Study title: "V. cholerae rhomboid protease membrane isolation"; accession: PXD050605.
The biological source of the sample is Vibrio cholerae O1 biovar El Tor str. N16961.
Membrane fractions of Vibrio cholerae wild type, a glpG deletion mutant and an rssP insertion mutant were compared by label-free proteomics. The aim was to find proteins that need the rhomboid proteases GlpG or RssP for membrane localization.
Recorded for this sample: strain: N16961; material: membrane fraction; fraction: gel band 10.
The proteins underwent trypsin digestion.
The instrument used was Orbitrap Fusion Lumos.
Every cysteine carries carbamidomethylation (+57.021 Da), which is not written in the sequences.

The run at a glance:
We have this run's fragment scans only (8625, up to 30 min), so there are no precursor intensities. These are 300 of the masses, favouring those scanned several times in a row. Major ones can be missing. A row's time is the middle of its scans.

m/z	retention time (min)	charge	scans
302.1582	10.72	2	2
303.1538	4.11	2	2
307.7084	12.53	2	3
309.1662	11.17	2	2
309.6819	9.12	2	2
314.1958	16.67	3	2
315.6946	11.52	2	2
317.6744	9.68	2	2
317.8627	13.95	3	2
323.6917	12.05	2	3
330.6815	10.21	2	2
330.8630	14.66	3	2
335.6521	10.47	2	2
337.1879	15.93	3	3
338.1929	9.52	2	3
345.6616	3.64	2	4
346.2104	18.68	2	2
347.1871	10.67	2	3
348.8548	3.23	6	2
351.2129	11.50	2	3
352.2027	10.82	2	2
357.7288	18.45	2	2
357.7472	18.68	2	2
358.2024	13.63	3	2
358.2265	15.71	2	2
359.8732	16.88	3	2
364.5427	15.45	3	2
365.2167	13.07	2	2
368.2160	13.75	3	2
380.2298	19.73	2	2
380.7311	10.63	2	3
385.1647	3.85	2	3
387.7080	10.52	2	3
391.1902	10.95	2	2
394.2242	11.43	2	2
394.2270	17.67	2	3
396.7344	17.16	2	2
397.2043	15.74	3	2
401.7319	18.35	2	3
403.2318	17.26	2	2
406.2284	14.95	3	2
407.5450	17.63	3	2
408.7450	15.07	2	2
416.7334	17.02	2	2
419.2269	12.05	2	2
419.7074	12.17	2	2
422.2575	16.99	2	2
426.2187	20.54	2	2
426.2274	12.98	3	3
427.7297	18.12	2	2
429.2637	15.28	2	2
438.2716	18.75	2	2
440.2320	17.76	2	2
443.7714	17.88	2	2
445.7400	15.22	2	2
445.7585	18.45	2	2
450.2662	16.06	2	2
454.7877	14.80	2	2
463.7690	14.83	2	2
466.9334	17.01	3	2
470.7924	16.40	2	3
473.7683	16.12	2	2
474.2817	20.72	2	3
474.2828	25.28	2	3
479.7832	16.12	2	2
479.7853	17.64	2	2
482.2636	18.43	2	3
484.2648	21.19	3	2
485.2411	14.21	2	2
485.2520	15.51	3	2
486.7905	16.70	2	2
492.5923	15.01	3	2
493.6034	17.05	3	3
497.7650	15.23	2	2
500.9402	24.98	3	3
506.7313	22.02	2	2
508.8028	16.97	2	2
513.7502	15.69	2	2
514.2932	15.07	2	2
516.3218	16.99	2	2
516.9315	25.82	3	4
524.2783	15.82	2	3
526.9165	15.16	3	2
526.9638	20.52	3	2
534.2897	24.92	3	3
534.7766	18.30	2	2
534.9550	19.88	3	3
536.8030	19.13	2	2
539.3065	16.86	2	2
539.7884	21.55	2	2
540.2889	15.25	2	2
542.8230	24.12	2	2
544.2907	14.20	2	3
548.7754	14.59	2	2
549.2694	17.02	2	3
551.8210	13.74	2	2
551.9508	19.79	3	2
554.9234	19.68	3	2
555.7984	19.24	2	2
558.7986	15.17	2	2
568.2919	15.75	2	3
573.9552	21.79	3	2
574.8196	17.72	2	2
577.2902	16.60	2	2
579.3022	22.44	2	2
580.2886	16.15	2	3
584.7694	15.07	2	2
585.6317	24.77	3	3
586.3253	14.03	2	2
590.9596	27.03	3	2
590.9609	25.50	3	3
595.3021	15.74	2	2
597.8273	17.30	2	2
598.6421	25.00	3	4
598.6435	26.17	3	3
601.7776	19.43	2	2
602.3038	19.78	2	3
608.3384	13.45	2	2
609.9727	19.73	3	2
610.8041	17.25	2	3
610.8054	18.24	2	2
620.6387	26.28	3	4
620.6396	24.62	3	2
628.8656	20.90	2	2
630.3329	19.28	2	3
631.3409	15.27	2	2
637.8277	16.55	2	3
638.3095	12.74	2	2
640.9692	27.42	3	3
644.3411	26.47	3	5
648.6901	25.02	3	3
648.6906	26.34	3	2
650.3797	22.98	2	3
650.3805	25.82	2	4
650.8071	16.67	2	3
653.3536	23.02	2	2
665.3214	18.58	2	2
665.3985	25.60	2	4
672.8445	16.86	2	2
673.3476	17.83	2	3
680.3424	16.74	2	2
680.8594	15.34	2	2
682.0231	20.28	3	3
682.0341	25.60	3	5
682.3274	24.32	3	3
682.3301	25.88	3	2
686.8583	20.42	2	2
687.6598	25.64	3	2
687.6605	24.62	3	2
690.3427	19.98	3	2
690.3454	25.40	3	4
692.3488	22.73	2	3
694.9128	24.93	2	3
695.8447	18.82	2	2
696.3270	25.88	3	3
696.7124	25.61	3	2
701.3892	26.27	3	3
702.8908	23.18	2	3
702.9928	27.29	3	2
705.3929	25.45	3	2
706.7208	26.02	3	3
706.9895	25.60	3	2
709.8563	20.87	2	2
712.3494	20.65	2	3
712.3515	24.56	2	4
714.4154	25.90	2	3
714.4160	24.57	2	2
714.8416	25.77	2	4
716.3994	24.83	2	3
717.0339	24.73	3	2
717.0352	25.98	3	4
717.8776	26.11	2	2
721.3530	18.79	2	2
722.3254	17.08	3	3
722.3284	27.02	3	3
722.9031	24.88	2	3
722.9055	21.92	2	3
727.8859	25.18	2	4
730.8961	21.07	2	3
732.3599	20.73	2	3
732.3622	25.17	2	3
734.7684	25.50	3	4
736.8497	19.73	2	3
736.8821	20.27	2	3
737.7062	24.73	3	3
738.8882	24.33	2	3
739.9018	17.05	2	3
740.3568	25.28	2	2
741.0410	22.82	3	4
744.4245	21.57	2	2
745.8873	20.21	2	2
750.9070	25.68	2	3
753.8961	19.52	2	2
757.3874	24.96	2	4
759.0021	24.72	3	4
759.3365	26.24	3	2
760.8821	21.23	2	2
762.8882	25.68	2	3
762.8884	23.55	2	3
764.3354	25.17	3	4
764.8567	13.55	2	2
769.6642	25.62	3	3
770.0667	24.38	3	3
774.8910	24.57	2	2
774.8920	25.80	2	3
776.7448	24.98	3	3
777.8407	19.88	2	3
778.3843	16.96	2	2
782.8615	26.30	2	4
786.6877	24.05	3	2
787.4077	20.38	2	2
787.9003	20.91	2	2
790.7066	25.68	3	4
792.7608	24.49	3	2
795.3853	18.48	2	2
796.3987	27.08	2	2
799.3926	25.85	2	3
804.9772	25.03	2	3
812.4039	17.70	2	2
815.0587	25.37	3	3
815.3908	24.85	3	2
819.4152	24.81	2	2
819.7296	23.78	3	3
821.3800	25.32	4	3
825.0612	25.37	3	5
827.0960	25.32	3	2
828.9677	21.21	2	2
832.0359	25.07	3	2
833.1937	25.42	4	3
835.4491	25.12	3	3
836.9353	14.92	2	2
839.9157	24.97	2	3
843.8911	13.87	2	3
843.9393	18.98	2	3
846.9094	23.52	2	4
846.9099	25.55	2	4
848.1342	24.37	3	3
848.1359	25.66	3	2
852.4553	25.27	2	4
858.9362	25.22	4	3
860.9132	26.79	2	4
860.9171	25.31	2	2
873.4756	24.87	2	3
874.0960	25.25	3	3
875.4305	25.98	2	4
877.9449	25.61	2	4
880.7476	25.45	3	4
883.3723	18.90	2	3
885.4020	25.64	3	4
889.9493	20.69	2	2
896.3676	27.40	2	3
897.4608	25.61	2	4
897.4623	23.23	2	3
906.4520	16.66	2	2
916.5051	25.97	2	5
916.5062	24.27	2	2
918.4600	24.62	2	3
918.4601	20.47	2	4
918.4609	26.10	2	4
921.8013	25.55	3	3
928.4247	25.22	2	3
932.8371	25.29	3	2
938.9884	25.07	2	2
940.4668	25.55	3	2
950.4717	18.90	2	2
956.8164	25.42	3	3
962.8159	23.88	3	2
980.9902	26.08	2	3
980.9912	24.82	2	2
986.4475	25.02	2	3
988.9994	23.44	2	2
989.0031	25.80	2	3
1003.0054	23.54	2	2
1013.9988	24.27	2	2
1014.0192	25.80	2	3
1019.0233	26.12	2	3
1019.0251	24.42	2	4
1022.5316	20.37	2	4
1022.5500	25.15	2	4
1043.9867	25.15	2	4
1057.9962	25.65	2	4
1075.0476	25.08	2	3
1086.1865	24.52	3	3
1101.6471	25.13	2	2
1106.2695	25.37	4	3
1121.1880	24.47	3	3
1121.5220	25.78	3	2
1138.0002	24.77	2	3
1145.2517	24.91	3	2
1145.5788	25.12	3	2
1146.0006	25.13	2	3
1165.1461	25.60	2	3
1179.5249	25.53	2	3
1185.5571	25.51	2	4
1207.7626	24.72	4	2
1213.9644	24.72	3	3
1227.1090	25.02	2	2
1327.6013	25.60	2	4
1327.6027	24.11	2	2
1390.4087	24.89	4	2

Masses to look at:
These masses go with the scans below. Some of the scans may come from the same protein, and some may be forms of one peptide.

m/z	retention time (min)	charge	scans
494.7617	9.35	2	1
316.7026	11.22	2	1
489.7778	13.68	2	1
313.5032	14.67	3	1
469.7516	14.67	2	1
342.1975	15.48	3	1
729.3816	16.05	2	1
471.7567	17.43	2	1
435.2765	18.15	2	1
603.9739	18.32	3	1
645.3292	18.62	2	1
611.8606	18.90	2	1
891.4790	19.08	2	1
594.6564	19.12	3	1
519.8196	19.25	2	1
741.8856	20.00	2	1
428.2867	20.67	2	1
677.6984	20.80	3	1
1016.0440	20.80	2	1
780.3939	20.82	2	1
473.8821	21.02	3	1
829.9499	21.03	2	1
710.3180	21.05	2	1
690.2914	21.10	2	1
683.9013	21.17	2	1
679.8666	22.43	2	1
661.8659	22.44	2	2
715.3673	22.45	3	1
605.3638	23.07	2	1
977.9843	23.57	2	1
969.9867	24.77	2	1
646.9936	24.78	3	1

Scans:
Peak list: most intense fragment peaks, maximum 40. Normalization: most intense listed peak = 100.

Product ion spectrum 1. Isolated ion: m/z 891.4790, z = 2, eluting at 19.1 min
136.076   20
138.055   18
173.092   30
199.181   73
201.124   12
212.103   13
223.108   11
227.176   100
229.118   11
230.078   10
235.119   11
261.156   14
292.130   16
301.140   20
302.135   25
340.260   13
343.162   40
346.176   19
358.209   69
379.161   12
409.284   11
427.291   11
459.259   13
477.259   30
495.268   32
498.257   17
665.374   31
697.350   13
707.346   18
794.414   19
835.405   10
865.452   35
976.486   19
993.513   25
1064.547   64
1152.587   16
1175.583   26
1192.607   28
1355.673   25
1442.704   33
Fragment annotation: 227.176: b2; 199.181: a2; 358.209: y3; 1064.547: y10; 865.452: y8; 1442.704: y13; 495.268: y4; 665.374: y6; 477.259: y4-H2O; 1192.607: y11; 1175.583: y11-NH3; 993.513: y9; 1355.673: y12; 136.076: imm. Y; 794.414: y7; 976.486: y9-NH3; 292.130: internal-YQ; 261.156: y2; 212.103: internal-PN; 340.260: b3; 201.124: internal-LS; 379.161: internal-SYQ; 409.284: b4-H2O; 235.119: internal-HP; 427.291: b4
Candidate: LLLSYQAQAEGIHPNK, high
Protein: MoxR-related protein (VC_A0175, Q9KMZ1)

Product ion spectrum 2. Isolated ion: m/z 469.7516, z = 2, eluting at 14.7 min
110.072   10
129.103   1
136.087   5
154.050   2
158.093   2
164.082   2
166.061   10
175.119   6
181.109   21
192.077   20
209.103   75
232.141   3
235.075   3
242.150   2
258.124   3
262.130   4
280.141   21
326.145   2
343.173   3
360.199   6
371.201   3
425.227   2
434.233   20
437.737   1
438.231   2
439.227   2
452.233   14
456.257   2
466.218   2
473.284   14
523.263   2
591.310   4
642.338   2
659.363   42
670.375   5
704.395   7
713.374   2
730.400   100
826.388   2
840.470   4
Fragment annotation: 730.400: y6; 209.103: b2; 659.363: y5; 280.141: b3; 181.109: a2; 434.233: y7++; 473.284: y4; 110.072: imm. H; 360.199: y3; 175.119: y1; 262.130: b3-H2O; 258.124: internal-AW; 343.173: y3-NH3; 232.141: y2; 713.374: y6-NH3; 242.150: internal-LQ; 158.093: y1-NH3; 456.257: y4-NH3; 642.338: y5-NH3; 466.218: b4
Candidate: AHAWLQGR, high
Protein: MoxR-related protein (VC_A0175, Q9KMZ1)

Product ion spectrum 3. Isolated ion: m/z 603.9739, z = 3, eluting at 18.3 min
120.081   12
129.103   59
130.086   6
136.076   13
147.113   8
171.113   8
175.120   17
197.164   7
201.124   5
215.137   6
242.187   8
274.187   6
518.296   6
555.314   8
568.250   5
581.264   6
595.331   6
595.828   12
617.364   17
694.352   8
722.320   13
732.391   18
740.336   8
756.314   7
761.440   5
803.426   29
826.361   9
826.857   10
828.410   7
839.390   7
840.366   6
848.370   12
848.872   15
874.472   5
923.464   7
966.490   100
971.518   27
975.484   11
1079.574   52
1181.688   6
Fragment annotation: 971.518: y9; 175.120: y1; 722.320: b8-H2O; 740.336: b8; 828.410: y17-NH3++; 274.187: y2; 874.472: y8; 568.250: b6
Candidate: HGNTSAATVPTALDEAVR, fairly high
Protein: Beta-ketoacyl-[acyl-carrier-protein] synthase III 1 (fabH1, Q9KQH5)
Probable co-eluting peptide: KLYADVLTER, charge 2, m/z 604.34; its peaks: 242.187: b2; 518.296: y4; 617.364: y5; 732.391: y6; 803.426: y7; 966.490: y8; 1079.574: y9

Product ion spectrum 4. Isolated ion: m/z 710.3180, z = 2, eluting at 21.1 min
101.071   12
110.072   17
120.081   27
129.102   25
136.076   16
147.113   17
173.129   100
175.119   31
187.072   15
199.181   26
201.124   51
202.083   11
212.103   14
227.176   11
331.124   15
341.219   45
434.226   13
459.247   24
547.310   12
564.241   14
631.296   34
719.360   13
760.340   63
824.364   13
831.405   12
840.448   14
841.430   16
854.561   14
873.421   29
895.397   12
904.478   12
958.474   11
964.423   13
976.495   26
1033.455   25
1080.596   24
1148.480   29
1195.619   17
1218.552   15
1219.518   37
Fragment annotation: 173.129: a2; 760.340: y6; 201.124: b2; 1219.518: y10; 631.296: y5; 175.119: y1; 873.421: y7; 1148.480: y9; 120.081: imm. F; 1033.455: y8; 459.247: y3; 110.072: imm. H; 187.072: internal-AD
Candidate: SLADCIEGDFHR, high
Protein: MoxR-related protein (VC_A0175, Q9KMZ1)

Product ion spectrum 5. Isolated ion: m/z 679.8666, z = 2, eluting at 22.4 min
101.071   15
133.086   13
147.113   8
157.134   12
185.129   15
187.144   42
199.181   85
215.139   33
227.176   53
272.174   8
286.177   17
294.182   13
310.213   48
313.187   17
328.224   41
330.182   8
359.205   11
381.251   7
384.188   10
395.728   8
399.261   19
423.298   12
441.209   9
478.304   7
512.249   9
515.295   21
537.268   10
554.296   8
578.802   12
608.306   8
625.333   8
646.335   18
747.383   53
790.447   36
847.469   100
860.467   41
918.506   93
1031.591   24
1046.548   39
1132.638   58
Fragment annotation: 747.383: y7; 860.467: y8; 1046.548: y9; 515.295: y5; 646.335: y6; 313.187: b3; 185.129: b2; 101.071: imm. Q; 157.134: a2; 578.802: y10-H2O++; 359.205: y3; 272.174: y2
Candidate: LAQWLTMGVSPR, high
Protein: MoxR-related protein (VC_A0175, Q9KMZ1)

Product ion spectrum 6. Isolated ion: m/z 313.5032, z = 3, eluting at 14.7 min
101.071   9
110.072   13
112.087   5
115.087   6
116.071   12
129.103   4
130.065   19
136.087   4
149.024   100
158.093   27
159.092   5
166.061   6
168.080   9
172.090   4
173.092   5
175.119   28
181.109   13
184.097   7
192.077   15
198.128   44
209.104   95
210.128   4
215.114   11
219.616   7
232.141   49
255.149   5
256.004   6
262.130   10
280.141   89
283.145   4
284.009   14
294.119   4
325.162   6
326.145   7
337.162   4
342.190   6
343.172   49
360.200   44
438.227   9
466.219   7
Same neutral mass as scan 2, at another charge and at about the same time. The peaks in common include scan 2's b2, b3, b4, y1, y2 and y3.
Fragment annotation: 209.104: b2; 280.141: b3; 343.172: y3-NH3; 232.141: y2; 360.200: y3; 175.119: y1; 158.093: y1-NH3; 181.109: a2; 110.072: imm. H; 215.114: y2-NH3; 262.130: b3-H2O; 101.071: imm. Q; 438.227: a4; 466.219: b4; 342.190: y3-H2O; 159.092: imm. W; 112.087: imm. R-NH3; 172.090: y3-NH3++
Candidate: AHAWLQGR, high
Protein: MoxR-related protein (VC_A0175, Q9KMZ1)

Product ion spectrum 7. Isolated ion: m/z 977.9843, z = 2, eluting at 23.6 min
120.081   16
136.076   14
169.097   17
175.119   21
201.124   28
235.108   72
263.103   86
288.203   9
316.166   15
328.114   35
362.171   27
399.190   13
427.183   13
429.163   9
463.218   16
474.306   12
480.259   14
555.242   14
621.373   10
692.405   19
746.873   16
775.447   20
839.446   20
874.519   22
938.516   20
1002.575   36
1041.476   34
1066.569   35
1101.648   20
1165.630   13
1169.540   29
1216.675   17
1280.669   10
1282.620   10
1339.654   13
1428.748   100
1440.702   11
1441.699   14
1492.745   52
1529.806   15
Fragment annotation: 1428.748: y13-CH4SO; 263.103: b2; 235.108: a2; 1492.745: y13; 1002.575: y9-CH4SO; 328.114: internal-PDD; 1066.569: y9; 201.124: internal-VT; 362.171: b3; 874.519: y8-CH4SO; 175.119: y1; 938.516: y8; 1101.648: y10-CH4SO; 839.446: y7; 775.447: y7-CH4SO; 692.405: y6; 1216.675: y11-CH4SO; 463.218: b4; 120.081: imm. F; 746.873: y13++; 555.242: internal-PDDVQ; 427.183: internal-PDDV; 1165.630: y10; 474.306: y4; 621.373: y5; 1280.669: y11; 429.163: internal-TPDD; 288.203: y2
Candidate: DFVTPDDVQVM(ox)AFSVLR, high
Protein: MoxR-related protein (VC_A0175, Q9KMZ1)

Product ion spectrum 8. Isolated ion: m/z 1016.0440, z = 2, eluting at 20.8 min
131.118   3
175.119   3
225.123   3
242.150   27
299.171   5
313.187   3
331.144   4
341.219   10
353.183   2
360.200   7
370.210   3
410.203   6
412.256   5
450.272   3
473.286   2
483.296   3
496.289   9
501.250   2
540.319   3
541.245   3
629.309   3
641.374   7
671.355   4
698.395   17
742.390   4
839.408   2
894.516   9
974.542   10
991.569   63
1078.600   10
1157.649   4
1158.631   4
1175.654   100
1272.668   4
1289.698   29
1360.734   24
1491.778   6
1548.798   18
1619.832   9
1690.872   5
Fragment annotation: 1175.654: y12; 991.569: y10; 1289.698: y13; 242.150: b2; 1360.734: y14; 1548.798: y16; 698.395: y7; 1078.600: y11; 974.542: y10-NH3; 341.219: b3; 894.516: y9; 1619.832: y17; 496.289: y10++; 360.200: y3; 641.374: y6; 1491.778: y15; 412.256: b4; 1690.872: y18; 299.171: internal-QVA; 671.355: b7; 1158.631: y12-NH3; 742.390: b8; 1272.668: y13-NH3; 331.144: internal-AAGM; 1157.649: y12-H2O; 175.119: y1; 370.210: internal-QVAA; 540.319: b6; 225.123: b2-NH3; 483.296: b5; 839.408: b9-NH3; 473.286: y4
Candidate: LQVAAGMANPSPPVGPALGQR, high
Protein: Large ribosomal subunit protein uL11 (rplK, Q9KV34)

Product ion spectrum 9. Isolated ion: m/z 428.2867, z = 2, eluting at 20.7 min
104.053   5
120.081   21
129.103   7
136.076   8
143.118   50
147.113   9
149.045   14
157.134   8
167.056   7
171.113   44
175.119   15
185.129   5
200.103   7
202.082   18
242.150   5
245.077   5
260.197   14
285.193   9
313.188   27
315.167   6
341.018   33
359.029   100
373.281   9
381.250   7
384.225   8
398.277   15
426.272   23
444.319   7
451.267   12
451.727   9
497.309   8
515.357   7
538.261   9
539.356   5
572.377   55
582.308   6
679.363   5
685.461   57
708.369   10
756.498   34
Fragment annotation: 685.461: y7; 572.377: y6; 143.118: a2; 171.113: b2; 756.498: y8; 313.188: internal-ALGA; 260.197: y2; 373.281: y3; 147.113: y1; 157.134: internal-AL-CO; 129.103: y1-H2O; 200.103: internal-GAA; 515.357: y5; 444.319: y4; 242.150: internal-ALG; 185.129: internal-AL
Candidate: VALGAALLK, high
Protein: Outer membrane protein assembly factor BamA (bamA, Q9KPW0)

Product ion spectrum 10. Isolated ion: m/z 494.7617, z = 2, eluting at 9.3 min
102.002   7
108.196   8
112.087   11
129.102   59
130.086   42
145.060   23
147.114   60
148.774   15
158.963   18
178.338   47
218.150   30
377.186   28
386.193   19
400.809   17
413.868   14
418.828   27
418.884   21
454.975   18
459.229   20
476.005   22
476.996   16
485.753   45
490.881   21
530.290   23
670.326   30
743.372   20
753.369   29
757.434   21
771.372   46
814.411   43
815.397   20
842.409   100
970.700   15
Fragment annotation: 842.409: b9; 147.114: y1; 129.102: y1-H2O; 771.372: b8; 485.753: parent-H2O++; 814.411: a9; 130.086: y1-NH3; 218.150: y2; 670.326: b7; 753.369: b8-H2O; 377.186: b8-H2O++; 145.060: b2; 530.290: y5; 757.434: y7; 459.229: b5; 386.193: b8++; 112.087: imm. R-NH3
Candidate: SGSARPNTAK, high
Protein: Large ribosomal subunit protein uL11 (rplK, Q9KV34)

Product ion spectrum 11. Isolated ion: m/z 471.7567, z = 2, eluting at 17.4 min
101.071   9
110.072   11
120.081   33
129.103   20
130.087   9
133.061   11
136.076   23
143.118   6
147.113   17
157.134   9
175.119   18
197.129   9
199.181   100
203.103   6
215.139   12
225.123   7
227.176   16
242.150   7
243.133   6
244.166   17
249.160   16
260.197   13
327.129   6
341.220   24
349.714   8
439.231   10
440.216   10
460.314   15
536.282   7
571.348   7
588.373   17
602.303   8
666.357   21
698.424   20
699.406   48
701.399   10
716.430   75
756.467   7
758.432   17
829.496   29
Fragment annotation: 136.076: imm. Y; 666.357: y5; 175.119: y1; 249.160: a2; 440.216: b3; 101.071: imm. Q
Candidate: YLYLSQR, fairly high
Protein: General secretion pathway protein A (VC_2445, Q9KPC7)

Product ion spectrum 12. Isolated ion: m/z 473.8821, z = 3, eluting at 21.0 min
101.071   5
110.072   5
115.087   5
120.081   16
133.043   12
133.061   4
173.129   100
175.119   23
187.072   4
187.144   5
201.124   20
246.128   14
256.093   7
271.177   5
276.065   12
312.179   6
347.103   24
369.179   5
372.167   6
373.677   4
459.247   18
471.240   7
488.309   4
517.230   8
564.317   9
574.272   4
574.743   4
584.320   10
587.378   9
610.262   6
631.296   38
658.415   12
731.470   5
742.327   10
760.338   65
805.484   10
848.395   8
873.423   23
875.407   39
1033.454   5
Same neutral mass as scan 4, at another charge and at about the same time. The peaks in common include that scan's b2, y1, y3, y5, y6, y7 and y8.
Fragment annotation: 173.129: a2; 760.338: y6; 631.296: y5; 347.103: internal-ADC; 175.119: y1; 873.423: y7; 201.124: b2; 459.247: y3; 120.081: imm. F; 133.043: imm. C(cam); 276.065: internal-DC; 742.327: y6-H2O; 517.230: y8++; 610.262: y10++; 312.179: y2; 1033.454: y8; 369.179: b4-H2O; 110.072: imm. H; 574.743: y9++; 187.072: internal-AD; 574.272: y4
Candidate: SLADCIEGDFHR, high
Protein: MoxR-related protein (VC_A0175, Q9KMZ1)
Probable co-eluting peptide: AAFAVLVEK, charge 2, m/z 474.28; its peaks: 488.309: y4; 587.378: y5; 658.415: y6; 805.484: y7

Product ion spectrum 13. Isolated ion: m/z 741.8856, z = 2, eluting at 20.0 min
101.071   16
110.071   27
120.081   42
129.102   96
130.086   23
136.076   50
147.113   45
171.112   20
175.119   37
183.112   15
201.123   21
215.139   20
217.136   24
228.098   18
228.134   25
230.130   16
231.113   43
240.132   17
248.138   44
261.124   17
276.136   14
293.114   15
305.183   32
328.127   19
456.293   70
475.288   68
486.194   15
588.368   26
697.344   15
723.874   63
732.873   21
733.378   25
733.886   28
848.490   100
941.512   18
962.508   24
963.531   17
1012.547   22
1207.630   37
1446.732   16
Fragment annotation: 848.490: y8; 129.102: y1-H2O; 475.288: y5; 136.076: imm. Y; 147.113: y1; 248.138: a2; 120.081: imm. F; 1207.630: y12; 305.183: y3; 733.886: parent-NH3++ iso1; 588.368: y6; 228.134: internal-GIG; 733.378: parent-NH3++; 130.086: y1-NH3; 732.873: parent-H2O++; 171.112: internal-IG; 261.124: internal-PY; 101.071: a1; 276.136: b2
Candidate: QFSGTNPYIGIGTK, fairly high
Protein: Outer membrane protein beta-barrel domain-containing protein (VC_A0195, Q9KMX1)

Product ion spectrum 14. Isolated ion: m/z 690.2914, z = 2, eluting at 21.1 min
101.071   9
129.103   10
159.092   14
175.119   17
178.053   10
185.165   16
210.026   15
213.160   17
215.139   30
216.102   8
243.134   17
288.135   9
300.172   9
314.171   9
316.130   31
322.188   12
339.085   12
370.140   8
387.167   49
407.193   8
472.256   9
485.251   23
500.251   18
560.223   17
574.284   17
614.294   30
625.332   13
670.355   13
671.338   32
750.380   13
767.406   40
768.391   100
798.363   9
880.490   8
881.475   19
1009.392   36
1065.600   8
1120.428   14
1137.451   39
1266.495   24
Fragment annotation: -
Candidate: none found
Part of the spectrum fits: WEAILPPPNGTGK, charge 2, m/z 690.37; its peaks: 316.130: b2; 387.167: b3; 500.251: b4; 670.355: y7; 767.406: y8; 880.490: y9

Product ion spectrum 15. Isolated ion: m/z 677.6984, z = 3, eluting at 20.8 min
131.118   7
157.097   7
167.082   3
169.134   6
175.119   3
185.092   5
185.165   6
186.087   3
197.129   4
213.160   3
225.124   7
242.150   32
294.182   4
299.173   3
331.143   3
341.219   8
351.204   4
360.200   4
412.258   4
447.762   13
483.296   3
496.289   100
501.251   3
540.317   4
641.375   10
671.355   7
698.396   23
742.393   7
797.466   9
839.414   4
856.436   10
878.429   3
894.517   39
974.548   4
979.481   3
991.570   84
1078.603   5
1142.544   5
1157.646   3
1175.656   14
Same neutral mass as scan 8, in a different charge state and at about the same time. Shared peaks include scan 8's y3, y6, y7, y9, y10, y10++, y11 and y12.
Fragment annotation: 496.289: y10++; 991.570: y10; 894.517: y9; 242.150: b2; 698.396: y7; 1175.656: y12; 447.762: y9++; 641.375: y6; 856.436: b9; 797.466: y8; 341.219: b3; 742.393: b8; 671.355: b7; 157.097: internal-VG; 225.124: b2-NH3; 169.134: internal-PV-CO; 1078.603: y11; 185.092: internal-PS; 412.258: b4; 197.129: internal-PV; 839.414: b9-NH3; 294.182: internal-PPV; 974.548: y10-NH3; 540.317: b6; 360.200: y3; 351.204: internal-PPVG; 175.119: y1; 186.087: internal-AN; 167.082: internal-PS-H2O; 331.143: internal-AAGM; 483.296: b5; 1157.646: y12-H2O; 299.173: internal-QVA
Candidate: LQVAAGMANPSPPVGPALGQR, high
Protein: Large ribosomal subunit protein uL11 (rplK, Q9KV34)

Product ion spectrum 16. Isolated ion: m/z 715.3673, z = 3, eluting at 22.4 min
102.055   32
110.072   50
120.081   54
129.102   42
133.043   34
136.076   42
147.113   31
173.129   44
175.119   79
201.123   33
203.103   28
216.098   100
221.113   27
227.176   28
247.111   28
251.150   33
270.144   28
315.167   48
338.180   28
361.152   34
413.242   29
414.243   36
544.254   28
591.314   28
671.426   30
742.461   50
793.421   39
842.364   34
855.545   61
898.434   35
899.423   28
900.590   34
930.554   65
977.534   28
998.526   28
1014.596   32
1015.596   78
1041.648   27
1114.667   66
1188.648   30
Fragment annotation: 175.119: y1; 110.072: imm. H; 136.076: imm. Y; 793.421: y6; 102.055: imm. E; 977.534: y8
Candidate: QEVLNVHM(ox)AEAIENYLVR, low
Protein: MoxR-related protein (VC_A0175, Q9KMZ1), if the peptide is right

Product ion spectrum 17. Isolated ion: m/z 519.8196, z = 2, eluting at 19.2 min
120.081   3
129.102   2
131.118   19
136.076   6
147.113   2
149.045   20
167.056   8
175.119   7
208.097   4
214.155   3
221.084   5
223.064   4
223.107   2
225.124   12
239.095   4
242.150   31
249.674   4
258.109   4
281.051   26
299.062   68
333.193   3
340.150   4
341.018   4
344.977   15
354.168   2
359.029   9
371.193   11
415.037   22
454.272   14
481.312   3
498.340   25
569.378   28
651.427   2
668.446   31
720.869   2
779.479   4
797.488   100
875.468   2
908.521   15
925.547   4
Fragment annotation: 797.488: y7; 668.446: y6; 242.150: b2; 569.378: y5; 498.340: y4; 908.521: y8-NH3; 454.272: y8-H2O++; 225.124: b2-NH3; 371.193: b3; 175.119: y1; 779.479: y7-H2O; 258.109: internal-QE; 249.674: y4++; 925.547: y8; 481.312: y4-NH3; 214.155: a2; 354.168: b3-NH3
Candidate: LQEVAPLIR, high
Protein: Protein-glutamate methylesterase/protein-glutamine glutaminase 3 (cheB3, Q9KS59)

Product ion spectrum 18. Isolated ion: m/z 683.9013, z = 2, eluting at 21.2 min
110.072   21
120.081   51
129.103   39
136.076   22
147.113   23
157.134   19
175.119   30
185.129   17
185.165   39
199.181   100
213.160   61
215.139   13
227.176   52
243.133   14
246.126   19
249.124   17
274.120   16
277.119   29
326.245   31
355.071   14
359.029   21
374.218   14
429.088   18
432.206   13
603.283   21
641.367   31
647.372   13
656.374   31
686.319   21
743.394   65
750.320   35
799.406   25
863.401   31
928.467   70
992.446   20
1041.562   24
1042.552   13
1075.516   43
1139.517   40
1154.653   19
Fragment annotation: 928.467: y8; 743.394: y6; 213.160: b2; 185.165: a2; 129.103: y1-H2O; 326.245: b3; 1041.562: y9; 147.113: y1; 1154.653: y10
Candidate: VLLIGQPELQEK, fairly high
Protein: General secretion pathway protein A (VC_2445, Q9KPC7)

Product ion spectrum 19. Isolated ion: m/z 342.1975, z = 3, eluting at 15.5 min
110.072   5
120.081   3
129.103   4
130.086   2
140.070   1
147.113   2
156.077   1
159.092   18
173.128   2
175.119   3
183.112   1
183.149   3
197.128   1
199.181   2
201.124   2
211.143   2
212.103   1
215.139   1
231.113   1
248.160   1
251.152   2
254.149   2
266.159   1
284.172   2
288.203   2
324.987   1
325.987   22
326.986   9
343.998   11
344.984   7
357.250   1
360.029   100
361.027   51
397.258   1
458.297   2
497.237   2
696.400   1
Fragment annotation: 110.072: imm. H; 129.103: y1-H2O; 284.172: y2; 147.113: y1; 130.086: y1-NH3; 497.237: b5-H2O; 266.159: y2-H2O; 397.258: y3; 696.400: y6; 212.103: b2-H2O
Candidate: QTVADIIHK, fairly high
Protein: Phospho-2-dehydro-3-deoxyheptonate aldolase (VC_0695, Q9KU34)

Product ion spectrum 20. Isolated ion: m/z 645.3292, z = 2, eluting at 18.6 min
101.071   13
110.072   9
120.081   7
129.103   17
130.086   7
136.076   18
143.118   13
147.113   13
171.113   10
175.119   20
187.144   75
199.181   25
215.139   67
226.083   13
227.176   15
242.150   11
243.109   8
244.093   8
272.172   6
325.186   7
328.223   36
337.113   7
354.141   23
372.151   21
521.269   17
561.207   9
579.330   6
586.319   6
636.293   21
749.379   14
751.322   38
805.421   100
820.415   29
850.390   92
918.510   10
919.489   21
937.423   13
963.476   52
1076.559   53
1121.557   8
Fragment annotation: 805.421: y6; 354.141: b3-H2O; 372.151: b3; 175.119: y1; 136.076: imm. Y; 226.083: b2-H2O; 101.071: imm. Q; 918.510: y7; 244.093: b2; 579.330: y4
Candidate: ENQIPELYQR, high
Protein: Fatty acid cis/trans isomerase (VC_A0552, Q9KM37)
Probable co-eluting peptide: TILIVDDSSTAR, charge 2, m/z 645.85; its peaks: 215.139: b2; 328.223: b3; 521.269: y5; 636.293: y6; 751.322: y7; 850.390: y8; 963.476: y9; 1076.559: y10

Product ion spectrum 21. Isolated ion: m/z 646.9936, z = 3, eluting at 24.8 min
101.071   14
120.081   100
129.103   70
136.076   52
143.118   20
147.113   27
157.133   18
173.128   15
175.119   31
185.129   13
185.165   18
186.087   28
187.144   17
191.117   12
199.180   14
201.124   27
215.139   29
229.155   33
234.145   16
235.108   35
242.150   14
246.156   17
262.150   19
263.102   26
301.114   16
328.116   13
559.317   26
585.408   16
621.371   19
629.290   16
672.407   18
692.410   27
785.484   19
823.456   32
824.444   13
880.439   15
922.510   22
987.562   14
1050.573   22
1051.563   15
Relative to scan 7, the neutral mass is about 16.00 Da lighter. The peaks in common include that scan's b2, y1, y5 and y6. Moved by the same mass: scan 7's y7 to 823.456, y8 to 922.510, y9 to 1050.573.
Fragment annotation: 120.081: imm. F; 235.108: a2; 823.456: y7; 175.119: y1; 692.410: y6; 263.102: b2; 1050.573: y9; 922.510: y8; 621.371: y5; 101.071: imm. Q; 328.116: internal-PDD
Candidate: DFVTPDDVQVMAFSVLR, fairly high
Protein: MoxR-related protein (VC_A0175, Q9KMZ1)

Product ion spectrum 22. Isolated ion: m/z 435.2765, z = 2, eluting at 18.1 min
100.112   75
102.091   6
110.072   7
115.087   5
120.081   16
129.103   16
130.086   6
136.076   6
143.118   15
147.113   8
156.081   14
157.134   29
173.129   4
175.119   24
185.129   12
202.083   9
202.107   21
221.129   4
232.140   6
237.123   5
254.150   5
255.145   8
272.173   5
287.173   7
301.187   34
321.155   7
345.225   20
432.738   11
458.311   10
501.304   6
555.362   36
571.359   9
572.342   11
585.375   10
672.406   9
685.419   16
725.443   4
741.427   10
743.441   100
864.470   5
Fragment annotation: 301.187: y3; 157.134: a2; 129.103: y1-H2O; 685.419: y7; 185.129: b2; 572.342: y6; 147.113: y1; 130.086: y1-NH3; 501.304: y5
Candidate: AILASLPGK, high
Protein: General secretion pathway protein A (VC_2445, Q9KPC7)

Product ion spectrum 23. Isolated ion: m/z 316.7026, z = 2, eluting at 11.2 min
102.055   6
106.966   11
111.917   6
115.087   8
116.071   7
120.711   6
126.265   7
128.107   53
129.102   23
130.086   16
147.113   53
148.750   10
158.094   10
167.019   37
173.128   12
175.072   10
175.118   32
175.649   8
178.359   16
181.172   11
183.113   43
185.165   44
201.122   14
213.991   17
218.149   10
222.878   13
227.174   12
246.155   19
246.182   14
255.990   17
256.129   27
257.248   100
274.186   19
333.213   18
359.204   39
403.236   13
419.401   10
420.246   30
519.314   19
Fragment annotation: -
Candidate: unknown

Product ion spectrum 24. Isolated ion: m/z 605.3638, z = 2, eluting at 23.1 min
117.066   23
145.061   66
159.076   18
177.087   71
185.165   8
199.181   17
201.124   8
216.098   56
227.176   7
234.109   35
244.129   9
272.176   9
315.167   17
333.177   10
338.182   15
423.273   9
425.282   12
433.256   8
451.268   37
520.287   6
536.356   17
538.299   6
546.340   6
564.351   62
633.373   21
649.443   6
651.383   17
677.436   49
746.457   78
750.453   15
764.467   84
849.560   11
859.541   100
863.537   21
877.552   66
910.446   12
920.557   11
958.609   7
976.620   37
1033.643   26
Fragment annotation: 859.541: b8-H2O; 764.467: b7; 746.457: b7-H2O; 177.087: y2; 877.552: b8; 145.061: internal-GS; 564.351: b5; 216.098: y3-H2O; 677.436: b6; 451.268: b4; 976.620: b9; 234.109: y3; 1033.643: b10; 117.066: internal-GS-CO; 159.076: y2-H2O; 315.167: y4-H2O; 199.181: a2; 536.356: a5; 338.182: internal-ISH; 849.560: a8; 333.177: y4; 244.129: internal-VGS; 423.273: a4; 201.124: internal-IS; 433.256: b4-H2O; 958.609: b9-H2O; 227.176: b2; 649.443: a6; 546.340: b5-H2O
Candidate: IISHLLSLVGSA, high
Protein: MoxR-related protein (VC_A0175, Q9KMZ1)

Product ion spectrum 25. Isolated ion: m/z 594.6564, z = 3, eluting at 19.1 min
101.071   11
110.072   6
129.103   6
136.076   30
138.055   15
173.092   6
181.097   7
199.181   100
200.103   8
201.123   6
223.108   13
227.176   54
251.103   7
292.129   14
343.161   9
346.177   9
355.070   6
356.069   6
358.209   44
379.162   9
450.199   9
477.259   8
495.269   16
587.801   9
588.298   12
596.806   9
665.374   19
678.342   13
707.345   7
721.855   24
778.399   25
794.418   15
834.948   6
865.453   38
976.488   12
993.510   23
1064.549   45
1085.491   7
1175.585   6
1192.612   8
Same neutral mass as scan 1, in a different charge state and at about the same time. The peaks in common include that scan's y3, y4, y6, y7, y8, y9, y10 and y11.
Fragment annotation: 199.181: a2; 227.176: b2; 1064.549: y10; 358.209: y3; 865.453: y8; 136.076: imm. Y; 778.399: y14++; 721.855: y13++; 993.510: y9; 665.374: y6; 495.269: y4; 794.418: y7; 292.129: internal-YQ; 678.342: y12++; 223.108: internal-SY-CO; 976.488: y9-NH3; 588.298: y11-NH3++; 101.071: imm. Q; 596.806: y11++; 379.162: internal-SYQ; 587.801: y11-H2O++; 450.199: internal-SYQA; 477.259: y4-H2O; 1192.612: y11; 200.103: internal-QA; 251.103: internal-SY; 110.072: imm. H; 129.103: y1-H2O; 201.123: internal-LS; 1175.585: y11-NH3
Candidate: LLLSYQAQAEGIHPNK, high
Protein: MoxR-related protein (VC_A0175, Q9KMZ1)

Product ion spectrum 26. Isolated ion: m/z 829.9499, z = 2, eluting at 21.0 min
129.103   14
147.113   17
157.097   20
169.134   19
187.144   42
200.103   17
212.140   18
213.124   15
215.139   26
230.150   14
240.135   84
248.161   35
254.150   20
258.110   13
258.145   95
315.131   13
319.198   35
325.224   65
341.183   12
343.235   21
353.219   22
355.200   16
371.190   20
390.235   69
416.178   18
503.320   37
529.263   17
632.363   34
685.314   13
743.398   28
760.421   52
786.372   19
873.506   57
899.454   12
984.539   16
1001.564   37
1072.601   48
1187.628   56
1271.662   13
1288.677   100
Fragment annotation: 1288.677: y12; 258.145: b3; 240.135: b3-H2O; 390.235: y4; 873.506: y8; 1187.628: y11; 760.421: y7; 1072.601: y10; 187.144: internal-TI-CO; 1001.564: y9; 503.320: y5; 248.161: y2; 319.198: y3; 632.363: y6; 743.398: y7-NH3; 215.139: internal-TI; 353.219: b4-H2O; 157.097: b2; 371.190: internal-IQE; 416.178: internal-TDAQ; 200.103: internal-AQ; 147.113: y1; 984.539: y9-NH3; 129.103: a2; 230.150: a3; 315.131: internal-DAQ; 258.110: internal-QE
Candidate: VGTITDAQIQEIAATK, high
Protein: Large ribosomal subunit protein uL11 (rplK, Q9KV34)

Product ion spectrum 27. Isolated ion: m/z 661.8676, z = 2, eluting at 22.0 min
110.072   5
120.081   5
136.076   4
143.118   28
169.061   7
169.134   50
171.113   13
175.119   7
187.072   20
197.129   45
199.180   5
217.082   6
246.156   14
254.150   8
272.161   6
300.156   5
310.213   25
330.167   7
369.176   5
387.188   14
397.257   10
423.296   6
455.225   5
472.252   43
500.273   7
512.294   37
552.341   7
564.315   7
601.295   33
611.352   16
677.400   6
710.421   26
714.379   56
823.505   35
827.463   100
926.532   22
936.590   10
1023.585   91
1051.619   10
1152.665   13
Fragment annotation: 827.463: y7; 1023.585: y9; 714.379: y6; 169.134: internal-PV-CO; 197.129: internal-PV; 472.252: y4; 512.294: y9++; 601.295: y5; 143.118: internal-GI-CO; 310.213: internal-IPV; 926.532: y8; 187.072: b2; 246.156: y2; 171.113: internal-GI; 169.061: b2-H2O; 552.341: internal-PVLLE; 175.119: y1; 272.161: a3; 423.296: internal-IPVL; 300.156: b3; 455.225: y4-NH3
Candidate: EGIPVLLEPEAR, high
Protein: UPF0434 protein VC_1876 (VC_1876, Q9KQX1)

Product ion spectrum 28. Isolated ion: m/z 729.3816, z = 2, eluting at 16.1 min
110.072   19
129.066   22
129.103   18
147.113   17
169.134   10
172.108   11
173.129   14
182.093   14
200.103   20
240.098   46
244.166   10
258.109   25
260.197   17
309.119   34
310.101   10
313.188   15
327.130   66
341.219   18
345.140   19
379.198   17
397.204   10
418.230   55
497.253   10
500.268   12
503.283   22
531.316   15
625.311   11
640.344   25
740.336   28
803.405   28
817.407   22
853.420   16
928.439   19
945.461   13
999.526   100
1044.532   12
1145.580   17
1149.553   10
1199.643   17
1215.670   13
Fragment annotation: 418.230: y4; 817.407: y8; 200.103: b2; 928.439: y9-NH3; 129.103: y1-H2O; 147.113: y1; 1145.580: y11; 313.188: b3; 531.316: y5; 182.093: b2-H2O; 945.461: y9; 1044.532: y10; 172.108: a2; 397.204: b4-NH3
Candidate: QAITVQGNDLPSSK, high
Protein: Histidine biosynthesis bifunctional protein HisB (hisB, Q9KSX1)
Probable co-eluting peptide: EQSLPVYHQDLK, charge 2, m/z 728.88; its peaks: 258.109: b2; 260.197: y2; 345.140: b3; 503.283: y4; 640.344: y5; 803.405: y6; 999.526: y8; 1199.643: y10

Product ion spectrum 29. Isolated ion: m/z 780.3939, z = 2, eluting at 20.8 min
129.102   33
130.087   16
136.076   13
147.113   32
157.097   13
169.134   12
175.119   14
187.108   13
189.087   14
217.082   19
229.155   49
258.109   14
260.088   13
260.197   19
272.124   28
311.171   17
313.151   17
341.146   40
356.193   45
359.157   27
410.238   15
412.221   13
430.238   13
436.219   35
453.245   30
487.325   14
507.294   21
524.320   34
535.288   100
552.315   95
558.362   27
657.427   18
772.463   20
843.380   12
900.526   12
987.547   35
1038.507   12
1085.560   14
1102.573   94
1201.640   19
Fragment annotation: 1102.573: y10; 341.146: b4-H2O; 987.547: y9; 129.102: a2; 147.113: y1; 272.124: b3; 359.157: b4; 558.362: y5; 772.463: y7; 1201.640: y11; 260.197: y2; 657.427: y6; 130.087: y1-NH3; 487.325: y4; 187.108: internal-SV; 260.088: internal-GDS; 157.097: b2
Candidate: VGDSVDSQDVANIIK, fairly high
Protein: Outer membrane protein assembly factor BamA (bamA, Q9KPW0)

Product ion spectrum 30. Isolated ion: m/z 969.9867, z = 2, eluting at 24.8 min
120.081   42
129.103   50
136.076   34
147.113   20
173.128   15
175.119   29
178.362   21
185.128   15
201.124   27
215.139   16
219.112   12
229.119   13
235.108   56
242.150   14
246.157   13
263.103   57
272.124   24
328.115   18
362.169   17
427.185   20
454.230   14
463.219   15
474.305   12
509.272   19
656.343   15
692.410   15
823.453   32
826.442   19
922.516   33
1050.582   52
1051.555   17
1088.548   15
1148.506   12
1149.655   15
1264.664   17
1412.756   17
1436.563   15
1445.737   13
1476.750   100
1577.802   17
The same neutral mass as scan 21, in a different charge state and at about the same time. The peaks in common include scan 21's b2, y1, y6, y7, y8 and y9.
Fragment annotation: 1476.750: y13; 263.103: b2; 235.108: a2; 1050.582: y9; 120.081: imm. F; 922.516: y8; 823.453: y7; 175.119: y1; 201.124: internal-VT; 427.185: internal-PDDV; 328.115: internal-PDD; 362.169: b3; 1577.802: y14; 1264.664: y11; 1149.655: y10; 173.128: internal-VT-CO; 692.410: y6; 463.219: b4; 219.112: internal-AF; 474.305: y4
Candidate: DFVTPDDVQVMAFSVLR, high
Protein: MoxR-related protein (VC_A0175, Q9KMZ1)

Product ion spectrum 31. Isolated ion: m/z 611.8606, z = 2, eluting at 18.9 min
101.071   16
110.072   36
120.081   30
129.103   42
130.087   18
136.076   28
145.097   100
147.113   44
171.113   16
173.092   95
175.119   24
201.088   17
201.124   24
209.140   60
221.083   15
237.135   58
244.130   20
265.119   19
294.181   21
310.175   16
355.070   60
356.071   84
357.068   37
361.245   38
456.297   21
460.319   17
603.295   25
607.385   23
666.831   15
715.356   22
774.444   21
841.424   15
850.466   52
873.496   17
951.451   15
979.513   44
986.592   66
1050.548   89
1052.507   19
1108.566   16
Fragment annotation: 986.592: y10; 209.140: a2; 237.135: b2; 147.113: y1; 129.103: y1-H2O; 110.072: imm. H; 774.444: y8; 130.087: y1-NH3; 873.496: y9
Candidate: HVLVIGADALSK, fairly high
Protein: Beta-ketoacyl-[acyl-carrier-protein] synthase III 1 (fabH1, Q9KQH5)
Probable co-eluting peptide: TAAENEFVTLK, charge 2, m/z 611.82; its peaks: 173.092: b2; 244.130: b3; 361.245: y3; 607.385: y5; 850.466: y7; 979.513: y8; 1050.548: y9

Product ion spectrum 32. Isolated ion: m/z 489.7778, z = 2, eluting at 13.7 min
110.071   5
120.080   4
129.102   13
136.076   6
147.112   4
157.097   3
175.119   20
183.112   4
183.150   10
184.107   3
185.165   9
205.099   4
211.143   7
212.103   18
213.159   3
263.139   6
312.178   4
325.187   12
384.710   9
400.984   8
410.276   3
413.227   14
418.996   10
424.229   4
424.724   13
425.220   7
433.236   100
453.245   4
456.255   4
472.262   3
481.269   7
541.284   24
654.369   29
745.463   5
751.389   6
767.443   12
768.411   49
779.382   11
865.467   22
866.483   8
Fragment annotation: 175.119: y1; 481.269: b5; 110.071: imm. H; 312.178: y2
Candidate: VQVGPVSHR, very low
Protein: Mu-like prophage FluMu DNA circulation protein (ERS013165_03736, A0A655SN24), if the peptide is right

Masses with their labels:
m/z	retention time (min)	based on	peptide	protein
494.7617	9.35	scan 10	SGSARPNTAK	rplK
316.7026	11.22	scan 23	unknown	-
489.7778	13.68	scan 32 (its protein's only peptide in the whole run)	VQVGPVSHR (only a guess)	Mu-like prophage FluMu DNA circulation protein (A0A655SN24), if the peptide is right (rests on one peptide)
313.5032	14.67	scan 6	AHAWLQGR	MoxR-related protein (Q9KMZ1)
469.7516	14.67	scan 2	AHAWLQGR	MoxR-related protein (Q9KMZ1)
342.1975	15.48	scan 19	QTVADIIHK	Phospho-2-dehydro-3-deoxyheptonate aldolase (Q9KU34)
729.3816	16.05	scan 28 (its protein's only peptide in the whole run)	QAITVQGNDLPSSK	hisB (rests on one peptide)
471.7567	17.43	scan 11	YLYLSQR	General secretion pathway protein A (Q9KPC7)
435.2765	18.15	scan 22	AILASLPGK	General secretion pathway protein A (Q9KPC7)
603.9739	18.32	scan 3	HGNTSAATVPTALDEAVR	fabH1
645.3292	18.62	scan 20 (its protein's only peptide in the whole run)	ENQIPELYQR	Fatty acid cis/trans isomerase (Q9KM37) (rests on one peptide)
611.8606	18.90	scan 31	HVLVIGADALSK	fabH1
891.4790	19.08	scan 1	LLLSYQAQAEGIHPNK	MoxR-related protein (Q9KMZ1)
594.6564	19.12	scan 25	LLLSYQAQAEGIHPNK	MoxR-related protein (Q9KMZ1)
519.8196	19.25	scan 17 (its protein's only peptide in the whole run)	LQEVAPLIR	cheB3 (rests on one peptide)
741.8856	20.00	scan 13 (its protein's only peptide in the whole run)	QFSGTNPYIGIGTK	Outer membrane protein beta-barrel domain-containing protein (Q9KMX1) (rests on one peptide)
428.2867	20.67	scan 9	VALGAALLK	bamA
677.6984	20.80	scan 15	LQVAAGMANPSPPVGPALGQR	rplK
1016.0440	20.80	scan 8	LQVAAGMANPSPPVGPALGQR	rplK
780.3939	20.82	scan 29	VGDSVDSQDVANIIK	bamA
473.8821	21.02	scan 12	SLADCIEGDFHR	MoxR-related protein (Q9KMZ1)
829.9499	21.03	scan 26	VGTITDAQIQEIAATK	rplK
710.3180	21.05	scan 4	SLADCIEGDFHR	MoxR-related protein (Q9KMZ1)
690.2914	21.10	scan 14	unknown	-
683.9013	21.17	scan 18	VLLIGQPELQEK	General secretion pathway protein A (Q9KPC7)
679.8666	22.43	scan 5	LAQWLTMGVSPR	MoxR-related protein (Q9KMZ1)
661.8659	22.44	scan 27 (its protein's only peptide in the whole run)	EGIPVLLEPEAR	VC_1876 (rests on one peptide)
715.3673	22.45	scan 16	QEVLNVHM(ox)AEAIENYLVR (uncertain)	MoxR-related protein (Q9KMZ1), if the peptide is right
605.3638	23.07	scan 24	IISHLLSLVGSA	MoxR-related protein (Q9KMZ1)
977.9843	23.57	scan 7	DFVTPDDVQVM(ox)AFSVLR	MoxR-related protein (Q9KMZ1)
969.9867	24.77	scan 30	DFVTPDDVQVMAFSVLR	MoxR-related protein (Q9KMZ1)
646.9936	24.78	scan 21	DFVTPDDVQVMAFSVLR	MoxR-related protein (Q9KMZ1)

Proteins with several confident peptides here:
- Scans 1, 2, 4, 5, 6, 7, 12, 21, 24, 25 and 30: 6 peptides of MoxR-related protein (VC_A0175, Q9KMZ1). These scans cover residues 53-64, 242-253, 264-288 and 291-318 of its 318 residues. Scan 16 may belong here too.
- Scans 3 and 31: 2 peptides of Beta-ketoacyl-[acyl-carrier-protein] synthase III 1 (fabH1, Q9KQH5). These scans cover residues 133-144 and 271-288 of its 316 residues.
- Scans 8, 10, 15 and 26: 3 peptides of Large ribosomal subunit protein uL11 (rplK, Q9KV34). These scans cover residues 11-31 and 88-113 of its 142 residues.
- Scans 9 and 29: 2 peptides of Outer membrane protein assembly factor BamA (bamA, Q9KPW0). These scans cover residues 37-45 and 50-64 of its 803 residues.
- Scans 11, 18 and 22: 3 peptides of General secretion pathway protein A (VC_2445, Q9KPC7). These scans cover residues 21-27, 62-70 and 159-170 of its 529 residues.